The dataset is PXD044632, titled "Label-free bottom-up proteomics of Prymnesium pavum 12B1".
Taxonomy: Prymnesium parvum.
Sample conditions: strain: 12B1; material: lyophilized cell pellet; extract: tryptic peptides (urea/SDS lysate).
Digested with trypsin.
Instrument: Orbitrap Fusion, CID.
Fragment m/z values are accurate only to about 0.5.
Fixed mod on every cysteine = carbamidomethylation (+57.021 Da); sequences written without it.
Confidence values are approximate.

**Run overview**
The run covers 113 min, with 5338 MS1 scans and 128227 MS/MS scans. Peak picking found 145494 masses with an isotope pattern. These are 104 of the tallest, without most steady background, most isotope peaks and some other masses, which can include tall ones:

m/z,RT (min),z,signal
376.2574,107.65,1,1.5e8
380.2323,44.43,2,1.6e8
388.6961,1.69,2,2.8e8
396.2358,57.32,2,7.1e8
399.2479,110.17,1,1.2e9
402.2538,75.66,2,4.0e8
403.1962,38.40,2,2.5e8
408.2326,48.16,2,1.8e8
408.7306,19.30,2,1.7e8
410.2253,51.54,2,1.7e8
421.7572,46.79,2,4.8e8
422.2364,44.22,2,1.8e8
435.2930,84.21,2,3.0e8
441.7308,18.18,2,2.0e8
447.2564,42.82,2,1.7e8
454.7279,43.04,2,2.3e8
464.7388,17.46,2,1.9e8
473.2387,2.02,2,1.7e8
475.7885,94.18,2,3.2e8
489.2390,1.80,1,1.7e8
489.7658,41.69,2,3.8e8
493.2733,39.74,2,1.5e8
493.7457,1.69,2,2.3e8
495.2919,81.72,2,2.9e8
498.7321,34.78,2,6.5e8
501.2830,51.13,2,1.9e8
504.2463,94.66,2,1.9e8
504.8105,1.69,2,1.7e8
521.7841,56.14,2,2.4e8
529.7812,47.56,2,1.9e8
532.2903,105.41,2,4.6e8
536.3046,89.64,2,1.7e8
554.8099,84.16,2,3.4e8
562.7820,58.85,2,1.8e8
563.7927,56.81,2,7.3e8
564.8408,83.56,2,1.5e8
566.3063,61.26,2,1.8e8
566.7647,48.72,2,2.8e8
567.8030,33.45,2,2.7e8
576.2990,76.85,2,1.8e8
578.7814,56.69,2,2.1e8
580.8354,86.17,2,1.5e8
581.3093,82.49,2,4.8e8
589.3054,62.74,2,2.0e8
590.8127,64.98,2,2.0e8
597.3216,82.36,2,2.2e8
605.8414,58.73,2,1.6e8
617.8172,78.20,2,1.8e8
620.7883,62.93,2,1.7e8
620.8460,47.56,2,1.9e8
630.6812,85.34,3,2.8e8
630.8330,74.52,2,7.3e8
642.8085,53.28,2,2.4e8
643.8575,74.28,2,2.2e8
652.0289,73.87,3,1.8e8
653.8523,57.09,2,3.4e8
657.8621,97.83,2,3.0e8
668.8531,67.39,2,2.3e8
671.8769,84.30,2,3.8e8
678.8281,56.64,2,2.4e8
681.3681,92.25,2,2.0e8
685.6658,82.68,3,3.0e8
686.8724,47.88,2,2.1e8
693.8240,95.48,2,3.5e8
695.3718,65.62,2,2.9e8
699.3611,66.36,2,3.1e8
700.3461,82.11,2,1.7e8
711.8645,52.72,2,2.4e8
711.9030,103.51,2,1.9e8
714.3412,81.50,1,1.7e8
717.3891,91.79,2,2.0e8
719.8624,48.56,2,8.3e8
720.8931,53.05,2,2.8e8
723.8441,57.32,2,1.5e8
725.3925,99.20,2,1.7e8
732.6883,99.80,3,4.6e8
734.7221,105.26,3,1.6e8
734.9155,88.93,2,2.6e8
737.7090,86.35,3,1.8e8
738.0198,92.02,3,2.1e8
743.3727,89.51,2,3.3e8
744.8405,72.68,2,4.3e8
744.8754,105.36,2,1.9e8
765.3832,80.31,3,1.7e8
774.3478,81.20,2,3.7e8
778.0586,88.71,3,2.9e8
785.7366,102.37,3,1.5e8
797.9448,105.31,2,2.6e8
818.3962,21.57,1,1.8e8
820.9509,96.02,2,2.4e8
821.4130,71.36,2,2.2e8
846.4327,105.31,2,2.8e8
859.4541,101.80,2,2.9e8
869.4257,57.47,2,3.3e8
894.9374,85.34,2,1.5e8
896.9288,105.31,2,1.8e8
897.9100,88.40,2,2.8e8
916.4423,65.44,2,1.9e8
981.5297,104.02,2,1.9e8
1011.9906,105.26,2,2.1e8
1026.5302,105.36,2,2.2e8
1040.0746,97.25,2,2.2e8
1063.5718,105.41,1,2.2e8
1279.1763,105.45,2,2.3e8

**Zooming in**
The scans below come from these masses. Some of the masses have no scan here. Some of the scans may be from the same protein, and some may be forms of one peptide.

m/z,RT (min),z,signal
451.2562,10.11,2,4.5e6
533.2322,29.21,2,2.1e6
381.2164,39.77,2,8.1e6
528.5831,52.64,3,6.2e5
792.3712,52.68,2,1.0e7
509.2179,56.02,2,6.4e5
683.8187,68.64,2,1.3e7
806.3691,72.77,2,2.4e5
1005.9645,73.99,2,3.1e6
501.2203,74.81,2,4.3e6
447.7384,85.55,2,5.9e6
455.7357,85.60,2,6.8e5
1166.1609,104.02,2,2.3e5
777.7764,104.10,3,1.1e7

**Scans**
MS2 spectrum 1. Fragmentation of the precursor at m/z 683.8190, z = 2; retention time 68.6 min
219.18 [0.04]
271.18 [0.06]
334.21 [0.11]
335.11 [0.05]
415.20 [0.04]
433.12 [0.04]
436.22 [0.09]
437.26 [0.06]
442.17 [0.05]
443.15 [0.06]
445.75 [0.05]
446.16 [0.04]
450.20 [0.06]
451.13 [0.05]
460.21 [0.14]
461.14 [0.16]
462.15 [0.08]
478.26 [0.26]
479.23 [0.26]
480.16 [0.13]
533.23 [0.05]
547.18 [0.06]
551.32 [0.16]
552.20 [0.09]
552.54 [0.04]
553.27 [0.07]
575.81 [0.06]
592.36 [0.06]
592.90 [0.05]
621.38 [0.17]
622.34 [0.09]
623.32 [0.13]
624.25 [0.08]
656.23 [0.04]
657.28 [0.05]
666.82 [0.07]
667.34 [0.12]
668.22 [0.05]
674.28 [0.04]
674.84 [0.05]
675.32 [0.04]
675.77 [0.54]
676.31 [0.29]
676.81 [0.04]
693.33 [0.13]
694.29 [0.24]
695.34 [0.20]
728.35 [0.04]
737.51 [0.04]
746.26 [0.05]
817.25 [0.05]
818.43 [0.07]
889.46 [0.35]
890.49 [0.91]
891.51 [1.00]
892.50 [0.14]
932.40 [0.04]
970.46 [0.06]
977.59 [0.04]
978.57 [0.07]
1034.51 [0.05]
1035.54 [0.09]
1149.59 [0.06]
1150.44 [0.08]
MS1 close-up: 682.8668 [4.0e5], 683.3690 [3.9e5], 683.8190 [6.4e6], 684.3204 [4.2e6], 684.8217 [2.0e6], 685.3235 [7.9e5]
Suggested sequence: FADGSPVAADFNR [0.99]
Protein: Aminotransferase class I/classII large domain-containing protein (AB1Y20_015274, A0AB34JX97)
Assigned peaks: b2 219.18, y2-H2O 271.18, b3 334.21, y3 436.22, a5 450.20, b5-H2O 460.21, b5 478.26, y4-H2O 533.23, y4 551.32, y5 622.34, b7 674.28, prec-H2O^2 674.84, prec-NH3^2 675.77, y6-NH3 676.31, y6 693.33, y8 889.46

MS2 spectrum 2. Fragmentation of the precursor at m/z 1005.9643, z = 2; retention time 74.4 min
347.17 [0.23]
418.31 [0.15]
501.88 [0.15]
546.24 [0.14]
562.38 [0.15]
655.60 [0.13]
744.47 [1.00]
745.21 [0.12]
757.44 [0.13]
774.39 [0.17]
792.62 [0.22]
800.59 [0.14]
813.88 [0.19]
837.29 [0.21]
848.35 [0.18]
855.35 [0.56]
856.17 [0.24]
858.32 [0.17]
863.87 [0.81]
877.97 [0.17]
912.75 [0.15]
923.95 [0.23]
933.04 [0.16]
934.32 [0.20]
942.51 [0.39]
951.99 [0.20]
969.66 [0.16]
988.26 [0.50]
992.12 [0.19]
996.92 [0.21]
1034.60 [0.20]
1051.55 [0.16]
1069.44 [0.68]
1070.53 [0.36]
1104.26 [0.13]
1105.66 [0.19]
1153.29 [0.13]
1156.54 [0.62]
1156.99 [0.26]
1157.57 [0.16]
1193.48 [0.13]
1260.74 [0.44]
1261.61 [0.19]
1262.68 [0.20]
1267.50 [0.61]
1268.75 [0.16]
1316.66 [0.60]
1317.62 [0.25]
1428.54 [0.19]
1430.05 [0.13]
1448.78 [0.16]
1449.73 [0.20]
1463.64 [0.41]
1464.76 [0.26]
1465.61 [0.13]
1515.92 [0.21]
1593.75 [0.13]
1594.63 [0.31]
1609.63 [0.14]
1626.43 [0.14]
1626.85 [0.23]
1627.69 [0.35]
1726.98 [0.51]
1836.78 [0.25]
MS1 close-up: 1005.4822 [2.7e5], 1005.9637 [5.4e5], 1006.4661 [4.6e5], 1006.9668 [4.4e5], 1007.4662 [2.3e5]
Suggested sequence: ADVVYFCSPNNPTGAAATR [0.99]
Protein: Aminotransferase class I/classII large domain-containing protein (AB1Y20_015274, A0AB34JX97)
Assigned peaks: y3 347.17, y4 418.31, y6 546.24, y8 744.47, y15^2 813.88, b7-H2O 837.29, b7 855.35, b7 isotope 856.17, y9 858.32, y16^2 863.87, b8 942.51, prec-H2O^2 996.92, y11-H2O 1051.55, y11 1069.44, y11 isotope 1070.53, y12 1156.54, b11 1267.50, y13 1316.66, y13 isotope 1317.62, y14 1463.64, y14 isotope 1464.76, b15 1593.75, y15 1626.85, b18 1836.78

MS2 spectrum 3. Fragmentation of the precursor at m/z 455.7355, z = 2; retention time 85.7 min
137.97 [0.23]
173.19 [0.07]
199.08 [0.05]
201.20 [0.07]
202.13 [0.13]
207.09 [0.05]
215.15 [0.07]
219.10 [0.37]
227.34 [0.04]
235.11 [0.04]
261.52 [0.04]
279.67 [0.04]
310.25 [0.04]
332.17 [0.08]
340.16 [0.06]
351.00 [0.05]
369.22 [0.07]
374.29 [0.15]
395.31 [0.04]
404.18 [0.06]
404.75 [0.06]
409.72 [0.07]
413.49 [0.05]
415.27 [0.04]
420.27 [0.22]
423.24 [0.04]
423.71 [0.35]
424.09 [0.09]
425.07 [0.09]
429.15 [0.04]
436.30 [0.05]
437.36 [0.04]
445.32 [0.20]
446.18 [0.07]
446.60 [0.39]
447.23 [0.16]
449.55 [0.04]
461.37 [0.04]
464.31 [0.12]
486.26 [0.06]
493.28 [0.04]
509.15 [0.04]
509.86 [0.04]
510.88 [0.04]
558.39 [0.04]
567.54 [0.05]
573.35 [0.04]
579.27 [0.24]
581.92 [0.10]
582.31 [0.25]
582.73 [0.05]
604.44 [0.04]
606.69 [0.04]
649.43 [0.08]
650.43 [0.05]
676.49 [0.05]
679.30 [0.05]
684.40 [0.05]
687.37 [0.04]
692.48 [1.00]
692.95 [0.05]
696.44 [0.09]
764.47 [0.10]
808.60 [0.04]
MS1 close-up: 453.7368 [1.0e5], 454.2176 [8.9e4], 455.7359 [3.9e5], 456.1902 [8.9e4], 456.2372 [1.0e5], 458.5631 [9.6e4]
Suggested sequence: AM(+15.99)LDLGFK [0.99]
Protein: Aminotransferase class I/classII large domain-containing protein (AB1Y20_015274, A0AB34JX97)
Assigned peaks: b2 219.10, b3 332.17, y7^2 420.27, b4-H2O 429.15, prec-H2O^2 446.60, y4 464.31, y5 579.27, y6 692.48, b7 764.47

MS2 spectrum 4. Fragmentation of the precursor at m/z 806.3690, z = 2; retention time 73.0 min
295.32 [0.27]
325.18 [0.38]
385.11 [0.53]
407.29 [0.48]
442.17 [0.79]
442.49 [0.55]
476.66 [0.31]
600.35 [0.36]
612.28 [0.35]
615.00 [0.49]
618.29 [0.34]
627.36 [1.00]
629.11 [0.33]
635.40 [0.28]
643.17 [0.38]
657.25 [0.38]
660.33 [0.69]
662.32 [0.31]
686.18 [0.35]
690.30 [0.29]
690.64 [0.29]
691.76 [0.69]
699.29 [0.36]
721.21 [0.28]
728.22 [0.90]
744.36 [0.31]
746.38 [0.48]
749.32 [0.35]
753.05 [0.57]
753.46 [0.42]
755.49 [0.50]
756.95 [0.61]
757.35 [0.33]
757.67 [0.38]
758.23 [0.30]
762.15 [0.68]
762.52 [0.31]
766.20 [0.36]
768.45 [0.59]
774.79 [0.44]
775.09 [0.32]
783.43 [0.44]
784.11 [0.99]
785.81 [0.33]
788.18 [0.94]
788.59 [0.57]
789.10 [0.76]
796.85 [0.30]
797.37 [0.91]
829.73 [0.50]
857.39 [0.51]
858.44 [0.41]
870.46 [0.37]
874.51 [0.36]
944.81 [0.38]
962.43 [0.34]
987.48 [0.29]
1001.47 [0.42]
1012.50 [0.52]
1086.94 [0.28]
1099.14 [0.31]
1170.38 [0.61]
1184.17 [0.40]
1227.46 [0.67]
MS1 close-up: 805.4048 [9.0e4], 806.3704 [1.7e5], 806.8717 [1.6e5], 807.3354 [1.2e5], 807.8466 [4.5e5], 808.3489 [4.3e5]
Suggested sequence: (+27.99)-TYSGYGAEQGQGPLR [0.90]
Protein: Aminotransferase class I/classII large domain-containing protein (AB1Y20_015274, A0AB34JX97)
Assigned peaks: y3 385.11, y4 442.17, b5 600.35, y6 627.36, b6 657.25, y13^2 660.33, b7 728.22, y7 755.49, prec-H2O^2 797.37, b8 857.39, y10 1012.50, b11 1170.38, b12 1227.46

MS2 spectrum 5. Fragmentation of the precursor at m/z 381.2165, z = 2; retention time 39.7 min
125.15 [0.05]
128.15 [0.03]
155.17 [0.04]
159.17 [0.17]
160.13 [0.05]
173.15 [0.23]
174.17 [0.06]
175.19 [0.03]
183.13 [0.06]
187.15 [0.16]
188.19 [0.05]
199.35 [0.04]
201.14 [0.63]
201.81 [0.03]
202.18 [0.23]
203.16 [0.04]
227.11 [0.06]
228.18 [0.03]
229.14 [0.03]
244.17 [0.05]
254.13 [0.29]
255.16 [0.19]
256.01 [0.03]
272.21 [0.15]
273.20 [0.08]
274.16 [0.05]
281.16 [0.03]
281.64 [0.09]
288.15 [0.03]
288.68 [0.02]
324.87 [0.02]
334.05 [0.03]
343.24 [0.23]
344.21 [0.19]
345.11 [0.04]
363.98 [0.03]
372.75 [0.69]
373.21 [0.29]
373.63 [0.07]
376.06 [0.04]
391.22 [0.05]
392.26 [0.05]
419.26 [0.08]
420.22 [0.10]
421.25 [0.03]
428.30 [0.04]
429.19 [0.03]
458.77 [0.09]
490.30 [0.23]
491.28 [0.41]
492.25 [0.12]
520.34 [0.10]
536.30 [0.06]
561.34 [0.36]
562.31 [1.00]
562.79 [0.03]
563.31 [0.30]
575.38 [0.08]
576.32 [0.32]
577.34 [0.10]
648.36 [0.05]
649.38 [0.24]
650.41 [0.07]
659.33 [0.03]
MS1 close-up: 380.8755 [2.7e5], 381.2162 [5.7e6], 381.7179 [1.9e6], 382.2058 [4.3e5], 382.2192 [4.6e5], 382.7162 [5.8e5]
Suggested sequence: LSAFAPR [0.80]
Protein: Aminotransferase class I/classII large domain-containing protein (AB1Y20_015274, A0AB34JX97), if the peptide is right
Assigned peaks: a2 173.15, y1 175.19, b2-H2O 183.13, b2 201.14, a3 244.17, b3-H2O 254.13, y2 or b3 272.21, y5^2 281.64, y3 343.24, a4 391.22, b4 419.26, y4 or b5 490.30, y5 561.34, y6 648.36

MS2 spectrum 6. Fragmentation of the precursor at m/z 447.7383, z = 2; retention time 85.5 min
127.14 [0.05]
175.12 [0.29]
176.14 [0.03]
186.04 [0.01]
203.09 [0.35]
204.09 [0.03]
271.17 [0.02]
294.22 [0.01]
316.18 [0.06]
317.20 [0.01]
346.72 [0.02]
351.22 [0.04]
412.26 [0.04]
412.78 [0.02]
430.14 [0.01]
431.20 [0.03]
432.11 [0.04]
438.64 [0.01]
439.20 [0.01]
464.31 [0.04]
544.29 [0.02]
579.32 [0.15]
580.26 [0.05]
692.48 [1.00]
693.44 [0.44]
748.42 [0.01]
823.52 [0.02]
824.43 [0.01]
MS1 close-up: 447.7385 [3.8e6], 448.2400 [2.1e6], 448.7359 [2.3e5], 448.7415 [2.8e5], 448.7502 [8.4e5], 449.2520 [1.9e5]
Compared with scan 3, this peptide measures about 15.99 Da lighter. Shared peaks include that scan's y4, y5 and y6. Moved by the same mass, divided by the ion's charge: scan 3's b2 to 203.09, b3 to 316.18, b7 to 748.42, y7^2 to 412.26.
Suggested sequence: AMLDLGFK [0.99]
Protein: Aminotransferase class I/classII large domain-containing protein (AB1Y20_015274, A0AB34JX97)
Assigned peaks: a2 175.12, b2 203.09, y2 294.22, b3 316.18, y3 351.22, y7^2 412.26, b4 431.20, y4 464.31, b5 544.29, y5 579.32, y5 isotope 580.26, y6 692.48, y6 isotope 693.44, b7 748.42

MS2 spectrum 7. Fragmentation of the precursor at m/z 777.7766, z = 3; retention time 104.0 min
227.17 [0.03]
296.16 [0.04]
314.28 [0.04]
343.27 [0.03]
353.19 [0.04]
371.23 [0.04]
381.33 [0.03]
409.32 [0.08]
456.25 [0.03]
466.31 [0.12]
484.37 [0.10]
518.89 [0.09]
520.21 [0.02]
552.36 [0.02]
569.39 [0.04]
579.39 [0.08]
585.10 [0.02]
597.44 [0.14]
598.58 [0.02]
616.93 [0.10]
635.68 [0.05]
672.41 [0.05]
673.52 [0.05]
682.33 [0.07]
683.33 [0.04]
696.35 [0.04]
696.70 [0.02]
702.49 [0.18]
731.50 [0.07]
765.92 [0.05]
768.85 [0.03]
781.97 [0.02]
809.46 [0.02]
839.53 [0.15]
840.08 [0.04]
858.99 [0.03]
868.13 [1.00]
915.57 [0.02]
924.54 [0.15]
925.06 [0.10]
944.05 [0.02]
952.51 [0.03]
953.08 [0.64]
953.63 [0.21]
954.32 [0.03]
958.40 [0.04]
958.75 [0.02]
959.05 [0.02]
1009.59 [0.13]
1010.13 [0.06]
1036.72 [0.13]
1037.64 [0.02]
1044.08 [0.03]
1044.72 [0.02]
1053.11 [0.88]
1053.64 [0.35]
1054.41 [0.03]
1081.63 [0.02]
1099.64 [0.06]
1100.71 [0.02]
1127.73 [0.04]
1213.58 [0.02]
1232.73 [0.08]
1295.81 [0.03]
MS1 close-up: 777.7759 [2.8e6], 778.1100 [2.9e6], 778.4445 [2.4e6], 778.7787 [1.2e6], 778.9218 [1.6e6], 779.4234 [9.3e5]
Suggested sequence: IISLGIGDTTQPVPTHILSGLAK [0.90]
Protein: Aminotransferase class I/classII large domain-containing protein (AB1Y20_015274, A0AB34JX97)
Assigned peaks: b2 227.17, b3-H2O 296.16, y4-NH3 371.23, b4-H2O 409.32, b5-H2O 466.31, b5 484.37, y10^2 518.89, a6 569.39, b6-H2O 579.39, b6 597.44, b6 isotope 598.58, y12^2 616.93, y21^3 702.49, y14^2 731.50, y16^2 839.53, y17-H2O^2 858.99, y17^2 868.13, y18-H2O^2 915.57, y18^2 924.54, y19-H2O^2 944.05, y19^2 953.08, y20^2 1009.59, y10 1036.72, y10 isotope 1037.64, y21-H2O^2 1044.08, y21^2 1053.11, b11-H2O 1081.63, b11 1099.64, b11 isotope 1100.71, y12 1232.73, b13 1295.81

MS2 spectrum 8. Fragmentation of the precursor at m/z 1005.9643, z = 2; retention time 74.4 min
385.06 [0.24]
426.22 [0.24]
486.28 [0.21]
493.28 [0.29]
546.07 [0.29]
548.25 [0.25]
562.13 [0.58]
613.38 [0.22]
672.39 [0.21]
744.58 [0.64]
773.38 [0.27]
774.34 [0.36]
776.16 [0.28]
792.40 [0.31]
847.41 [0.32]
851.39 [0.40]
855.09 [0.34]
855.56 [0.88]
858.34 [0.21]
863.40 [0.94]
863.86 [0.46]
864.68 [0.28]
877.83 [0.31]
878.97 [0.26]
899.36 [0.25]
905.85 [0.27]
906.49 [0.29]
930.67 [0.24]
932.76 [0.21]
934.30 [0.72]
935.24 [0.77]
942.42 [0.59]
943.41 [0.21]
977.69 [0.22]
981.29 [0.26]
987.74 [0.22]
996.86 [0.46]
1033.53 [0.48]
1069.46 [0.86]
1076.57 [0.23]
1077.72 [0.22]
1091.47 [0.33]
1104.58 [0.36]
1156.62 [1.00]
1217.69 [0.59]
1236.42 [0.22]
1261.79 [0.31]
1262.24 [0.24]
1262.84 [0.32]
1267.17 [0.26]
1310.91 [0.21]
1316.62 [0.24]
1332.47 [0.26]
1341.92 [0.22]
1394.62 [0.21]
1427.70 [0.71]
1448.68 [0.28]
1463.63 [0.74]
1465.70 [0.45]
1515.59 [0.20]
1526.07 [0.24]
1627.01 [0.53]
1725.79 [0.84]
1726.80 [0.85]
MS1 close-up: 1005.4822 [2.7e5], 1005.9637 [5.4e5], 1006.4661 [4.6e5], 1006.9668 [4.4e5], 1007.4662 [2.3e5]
Same precursor as scan 2 and at about the same time. Shared peaks include that scan's y8, y9, y11, y12, y13, y14, y15 and y16^2.
Suggested sequence: ADVVYFCSPNNPTGAAATR [0.99]
Protein: Aminotransferase class I/classII large domain-containing protein (AB1Y20_015274, A0AB34JX97)
Assigned peaks: b4 385.06, b5 548.25, y8 744.58, b7 855.56, y9 858.34, y16^2 863.40, b8 942.42, b8 isotope 943.41, prec-H2O^2 996.86, y11 1069.46, y12 1156.62, y13 1316.62, b13-NH3 1448.68, y14 1463.63, b13 1465.70, y15 1627.01, y16 1725.79, y16 isotope 1726.80

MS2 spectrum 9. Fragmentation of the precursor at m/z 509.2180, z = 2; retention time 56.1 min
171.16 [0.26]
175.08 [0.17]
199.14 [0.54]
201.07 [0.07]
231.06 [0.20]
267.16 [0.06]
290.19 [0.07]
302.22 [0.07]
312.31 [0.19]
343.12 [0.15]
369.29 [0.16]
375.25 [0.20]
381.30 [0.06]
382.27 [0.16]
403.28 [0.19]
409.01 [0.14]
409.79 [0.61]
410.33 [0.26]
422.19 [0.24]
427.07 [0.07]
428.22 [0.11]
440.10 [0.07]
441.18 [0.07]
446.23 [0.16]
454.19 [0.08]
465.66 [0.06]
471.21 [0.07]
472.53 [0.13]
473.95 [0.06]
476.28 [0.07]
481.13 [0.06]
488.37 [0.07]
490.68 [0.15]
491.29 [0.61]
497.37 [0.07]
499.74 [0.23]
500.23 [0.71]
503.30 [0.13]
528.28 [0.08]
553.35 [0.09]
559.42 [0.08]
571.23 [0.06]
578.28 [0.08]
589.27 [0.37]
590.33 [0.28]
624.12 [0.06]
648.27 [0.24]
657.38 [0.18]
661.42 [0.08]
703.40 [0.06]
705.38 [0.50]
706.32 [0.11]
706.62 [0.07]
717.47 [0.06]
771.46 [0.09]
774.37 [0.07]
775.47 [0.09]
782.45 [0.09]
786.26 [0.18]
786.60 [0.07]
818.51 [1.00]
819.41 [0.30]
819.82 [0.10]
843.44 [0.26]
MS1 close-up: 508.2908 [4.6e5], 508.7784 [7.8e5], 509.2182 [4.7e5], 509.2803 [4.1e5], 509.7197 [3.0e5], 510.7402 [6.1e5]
Suggested sequence: SSWEM(+15.99)FSK [0.90]
Protein: Aminotransferase class I/classII large domain-containing protein (AB1Y20_015274, A0AB34JX97)
Assigned peaks: b2 175.08, b3-H2O 343.12, y3 381.30, y6^2 422.19, prec-H2O^2 500.23, y4 528.28, y5 657.38, y6 843.44

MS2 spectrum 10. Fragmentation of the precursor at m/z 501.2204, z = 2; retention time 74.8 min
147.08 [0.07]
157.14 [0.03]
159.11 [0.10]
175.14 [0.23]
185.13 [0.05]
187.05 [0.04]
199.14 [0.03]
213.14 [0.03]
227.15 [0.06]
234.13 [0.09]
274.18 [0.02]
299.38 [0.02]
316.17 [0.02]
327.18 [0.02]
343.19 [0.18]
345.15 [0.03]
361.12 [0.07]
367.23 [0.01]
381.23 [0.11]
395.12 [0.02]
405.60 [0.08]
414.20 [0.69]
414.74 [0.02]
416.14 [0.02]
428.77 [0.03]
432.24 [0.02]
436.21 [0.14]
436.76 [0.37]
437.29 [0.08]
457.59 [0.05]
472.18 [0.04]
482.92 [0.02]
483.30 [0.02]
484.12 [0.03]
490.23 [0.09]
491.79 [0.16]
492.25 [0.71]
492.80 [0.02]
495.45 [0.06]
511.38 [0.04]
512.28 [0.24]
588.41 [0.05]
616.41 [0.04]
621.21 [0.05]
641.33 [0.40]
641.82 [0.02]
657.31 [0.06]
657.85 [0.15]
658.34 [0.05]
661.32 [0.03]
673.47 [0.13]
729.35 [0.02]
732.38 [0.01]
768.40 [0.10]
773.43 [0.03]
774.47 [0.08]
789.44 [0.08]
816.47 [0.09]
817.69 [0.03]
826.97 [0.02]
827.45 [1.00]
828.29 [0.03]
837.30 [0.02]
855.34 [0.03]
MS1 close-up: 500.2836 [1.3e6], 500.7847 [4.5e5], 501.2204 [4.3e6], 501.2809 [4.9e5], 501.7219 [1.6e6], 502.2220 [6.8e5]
Relative to scan 9, the neutral mass is about 16.00 Da lighter. Recurring here: scan 9's b2 and y3. Moved by the same mass, divided by the ion's charge: scan 9's y4 to 512.28, y5 to 641.33, y6 to 827.45, y6^2 to 414.20.
Suggested sequence: SSWEMFSK [0.99]
Protein: Aminotransferase class I/classII large domain-containing protein (AB1Y20_015274, A0AB34JX97)
Assigned peaks: b2-H2O 157.14, W immonium 159.11, b2 175.14, y2 234.13, b3-H2O 343.19, b3 361.12, y3 381.23, y6^2 414.20, b4-H2O 472.18, b4 490.23, prec-H2O^2 492.25, y4 512.28, b5 621.21, y5 641.33, b6 768.40, y6 827.45, y6 isotope 828.29, b7-H2O 837.30, b7 855.34

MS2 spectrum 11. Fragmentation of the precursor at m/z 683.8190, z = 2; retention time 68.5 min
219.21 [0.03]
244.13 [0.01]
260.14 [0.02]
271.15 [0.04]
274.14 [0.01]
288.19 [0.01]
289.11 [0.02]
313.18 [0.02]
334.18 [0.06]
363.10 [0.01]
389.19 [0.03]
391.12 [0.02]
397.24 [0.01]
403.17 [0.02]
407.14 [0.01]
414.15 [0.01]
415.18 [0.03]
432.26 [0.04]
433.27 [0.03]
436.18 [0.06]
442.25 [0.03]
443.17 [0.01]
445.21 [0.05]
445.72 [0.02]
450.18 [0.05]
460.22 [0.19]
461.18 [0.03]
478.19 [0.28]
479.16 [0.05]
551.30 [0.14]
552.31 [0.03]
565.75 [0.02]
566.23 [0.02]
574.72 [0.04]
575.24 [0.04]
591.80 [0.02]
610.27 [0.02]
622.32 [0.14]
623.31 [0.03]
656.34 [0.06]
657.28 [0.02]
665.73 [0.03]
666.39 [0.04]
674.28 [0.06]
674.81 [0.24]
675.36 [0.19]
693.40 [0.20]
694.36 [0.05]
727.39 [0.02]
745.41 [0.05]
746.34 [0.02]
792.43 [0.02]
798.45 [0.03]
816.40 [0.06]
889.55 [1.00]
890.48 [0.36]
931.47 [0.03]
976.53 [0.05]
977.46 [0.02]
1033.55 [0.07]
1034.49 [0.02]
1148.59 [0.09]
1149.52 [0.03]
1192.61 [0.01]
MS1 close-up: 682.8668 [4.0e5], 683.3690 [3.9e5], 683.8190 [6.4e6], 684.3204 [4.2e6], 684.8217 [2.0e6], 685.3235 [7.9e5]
Same precursor as scan 1 and at about the same time. Shared peaks include scan 1's b3, b5, b7, y3, y4, y5, y6 and y8.
Suggested sequence: FADGSPVAADFNR [0.99]
Protein: Aminotransferase class I/classII large domain-containing protein (AB1Y20_015274, A0AB34JX97)
Assigned peaks: b2 219.21, y2-H2O 271.15, b3 334.18, y3 436.18, y8^2 445.21, a5 450.18, b5-H2O 460.22, b5 478.19, b5 isotope 479.16, y4 551.30, y4 isotope 552.31, y11^2 574.72, b6 575.24, y5 622.32, y5 isotope 623.31, b7-H2O 656.34, b7-H2O isotope 657.28, b7 674.28, prec-H2O^2 674.81, y6 693.40, y6 isotope 694.36, b8-H2O 727.39, b8 745.41, b8 isotope 746.34, y7 792.43, b9-H2O 798.45, b9 816.40, y8 889.55, y8 isotope 890.48, b10 931.47, y9 976.53, y9 isotope 977.46, y10 1033.55, y10 isotope 1034.49, y11 1148.59, y11 isotope 1149.52, b12 1192.61

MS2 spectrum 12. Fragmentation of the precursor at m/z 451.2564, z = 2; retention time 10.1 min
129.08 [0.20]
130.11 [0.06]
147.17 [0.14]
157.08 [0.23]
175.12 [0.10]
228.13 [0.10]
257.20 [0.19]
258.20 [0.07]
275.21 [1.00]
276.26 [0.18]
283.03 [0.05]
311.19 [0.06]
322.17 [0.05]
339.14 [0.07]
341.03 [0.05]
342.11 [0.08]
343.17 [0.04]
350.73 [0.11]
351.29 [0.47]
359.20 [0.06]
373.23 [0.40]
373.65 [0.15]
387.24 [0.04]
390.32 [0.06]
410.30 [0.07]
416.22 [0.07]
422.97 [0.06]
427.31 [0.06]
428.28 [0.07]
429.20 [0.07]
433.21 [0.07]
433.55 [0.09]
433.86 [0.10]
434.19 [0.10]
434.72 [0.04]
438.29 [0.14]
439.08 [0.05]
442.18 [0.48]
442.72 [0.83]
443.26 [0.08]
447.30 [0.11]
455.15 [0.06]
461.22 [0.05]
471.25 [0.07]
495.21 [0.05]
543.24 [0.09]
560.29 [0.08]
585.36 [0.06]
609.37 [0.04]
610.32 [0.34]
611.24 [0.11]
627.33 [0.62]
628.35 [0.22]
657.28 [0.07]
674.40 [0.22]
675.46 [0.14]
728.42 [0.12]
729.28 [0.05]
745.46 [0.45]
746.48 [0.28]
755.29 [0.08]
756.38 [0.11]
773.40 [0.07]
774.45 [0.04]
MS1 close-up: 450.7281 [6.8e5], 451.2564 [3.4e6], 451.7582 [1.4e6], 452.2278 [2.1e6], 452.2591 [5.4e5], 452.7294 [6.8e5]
Suggested sequence: GVANLGDKK [0.99]
Protein: Aminotransferase class I/classII large domain-containing protein (AB1Y20_015274, A0AB34JX97)
Assigned peaks: a2 or y1-H2O 129.08, y1 147.17, b2 157.08, b3 228.13, y2-H2O 257.20, y2 275.21, b4 342.11, y7^2 or y3-NH3 373.23, y3 390.32, a5 427.31, b5-NH3 438.29, prec-H2O^2 442.18, y4 447.30, b6-NH3 495.21, y5 560.29, b7-H2O 609.37, b7-NH3 610.32, b7-NH3 isotope 611.24, b7 627.33, b7 isotope 628.35, y6 674.40, y7-NH3 728.42, y7-NH3 isotope 729.28, y7 745.46, y7 isotope 746.48, b8 755.29

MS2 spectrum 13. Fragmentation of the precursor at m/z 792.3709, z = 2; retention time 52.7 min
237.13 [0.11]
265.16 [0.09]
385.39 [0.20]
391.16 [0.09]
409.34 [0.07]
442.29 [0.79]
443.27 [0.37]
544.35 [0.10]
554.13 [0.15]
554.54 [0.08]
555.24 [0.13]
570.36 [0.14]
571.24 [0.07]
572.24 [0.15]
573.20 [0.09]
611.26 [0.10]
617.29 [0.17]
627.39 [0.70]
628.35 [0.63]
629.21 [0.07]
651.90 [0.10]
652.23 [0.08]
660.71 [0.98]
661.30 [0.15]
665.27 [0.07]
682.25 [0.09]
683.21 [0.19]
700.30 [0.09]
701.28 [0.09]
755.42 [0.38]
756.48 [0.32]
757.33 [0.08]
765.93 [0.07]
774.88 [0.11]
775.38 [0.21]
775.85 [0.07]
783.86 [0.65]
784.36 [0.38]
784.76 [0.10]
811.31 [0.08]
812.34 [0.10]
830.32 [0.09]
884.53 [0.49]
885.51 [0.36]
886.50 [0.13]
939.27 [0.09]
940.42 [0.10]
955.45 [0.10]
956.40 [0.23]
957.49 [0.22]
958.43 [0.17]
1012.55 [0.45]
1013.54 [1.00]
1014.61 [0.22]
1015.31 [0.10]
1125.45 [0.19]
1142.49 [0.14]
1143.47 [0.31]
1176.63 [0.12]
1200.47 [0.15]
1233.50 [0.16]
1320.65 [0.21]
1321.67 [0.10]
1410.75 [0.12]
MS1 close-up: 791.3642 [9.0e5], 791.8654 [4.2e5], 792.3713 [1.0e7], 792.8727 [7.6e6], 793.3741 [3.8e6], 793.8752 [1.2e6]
Relative to scan 4, this peptide measures about 28.00 Da lighter. Shared peaks include that scan's y3, y4, y6, y7, y10 and y13^2. Shifted by that mass: scan 4's b5 to 572.24, b7 to 700.30, b11 to 1142.49.
Suggested sequence: TYSGYGAEQGQGPLR [0.99]
Protein: Aminotransferase class I/classII large domain-containing protein (AB1Y20_015274, A0AB34JX97)
Assigned peaks: a2 237.13, b2 265.16, y3 385.39, b4-H2O 391.16, b4 409.34, y4 442.29, a5 544.35, y5 570.36, y5 isotope 571.24, b5 572.24, b6-H2O 611.26, y6 627.39, y13^2 660.71, b7-H2O 682.25, b7 700.30, y7 755.42, b8-H2O 811.31, y8 884.53, y8 isotope 885.51, b9-NH3 940.42, y9 955.45, b9 957.49, b9 isotope 958.43, y10 1012.55, b11-NH3 1125.45, b11 1142.49

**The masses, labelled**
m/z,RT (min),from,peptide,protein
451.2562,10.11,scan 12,GVANLGDKK,Aminotransferase class I/classII large domain-containing protein (A0AB34JX97)
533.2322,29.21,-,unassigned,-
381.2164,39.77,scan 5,LSAFAPR (uncertain),"Aminotransferase class I/classII large domain-containing protein (A0AB34JX97), if the peptide is right"
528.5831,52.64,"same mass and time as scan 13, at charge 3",TYSGYGAEQGQGPLR,Aminotransferase class I/classII large domain-containing protein (A0AB34JX97)
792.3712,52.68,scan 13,TYSGYGAEQGQGPLR,Aminotransferase class I/classII large domain-containing protein (A0AB34JX97)
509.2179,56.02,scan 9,SSWEM(+15.99)FSK,Aminotransferase class I/classII large domain-containing protein (A0AB34JX97)
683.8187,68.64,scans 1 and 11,FADGSPVAADFNR,Aminotransferase class I/classII large domain-containing protein (A0AB34JX97)
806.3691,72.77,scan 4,(+27.99)-TYSGYGAEQGQGPLR,Aminotransferase class I/classII large domain-containing protein (A0AB34JX97)
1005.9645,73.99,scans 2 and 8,ADVVYFCSPNNPTGAAATR,Aminotransferase class I/classII large domain-containing protein (A0AB34JX97)
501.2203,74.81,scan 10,SSWEMFSK,Aminotransferase class I/classII large domain-containing protein (A0AB34JX97)
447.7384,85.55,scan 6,AMLDLGFK,Aminotransferase class I/classII large domain-containing protein (A0AB34JX97)
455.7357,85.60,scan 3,AM(+15.99)LDLGFK,Aminotransferase class I/classII large domain-containing protein (A0AB34JX97)
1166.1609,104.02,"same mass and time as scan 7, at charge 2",IISLGIGDTTQPVPTHILSGLAK,Aminotransferase class I/classII large domain-containing protein (A0AB34JX97)
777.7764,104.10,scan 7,IISLGIGDTTQPVPTHILSGLAK,Aminotransferase class I/classII large domain-containing protein (A0AB34JX97)

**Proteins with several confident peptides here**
- Scans 1, 2, 3, 4, 6, 7, 8, 9, 10, 11, 12 and 13: 7 peptides of Aminotransferase class I/classII large domain-containing protein (AB1Y20_015274, A0AB34JX97). These scans cover residues 82-128, 222-240, 314-326, 372-379 and 397-404 of its 451 residues. Scan 5 may belong here too.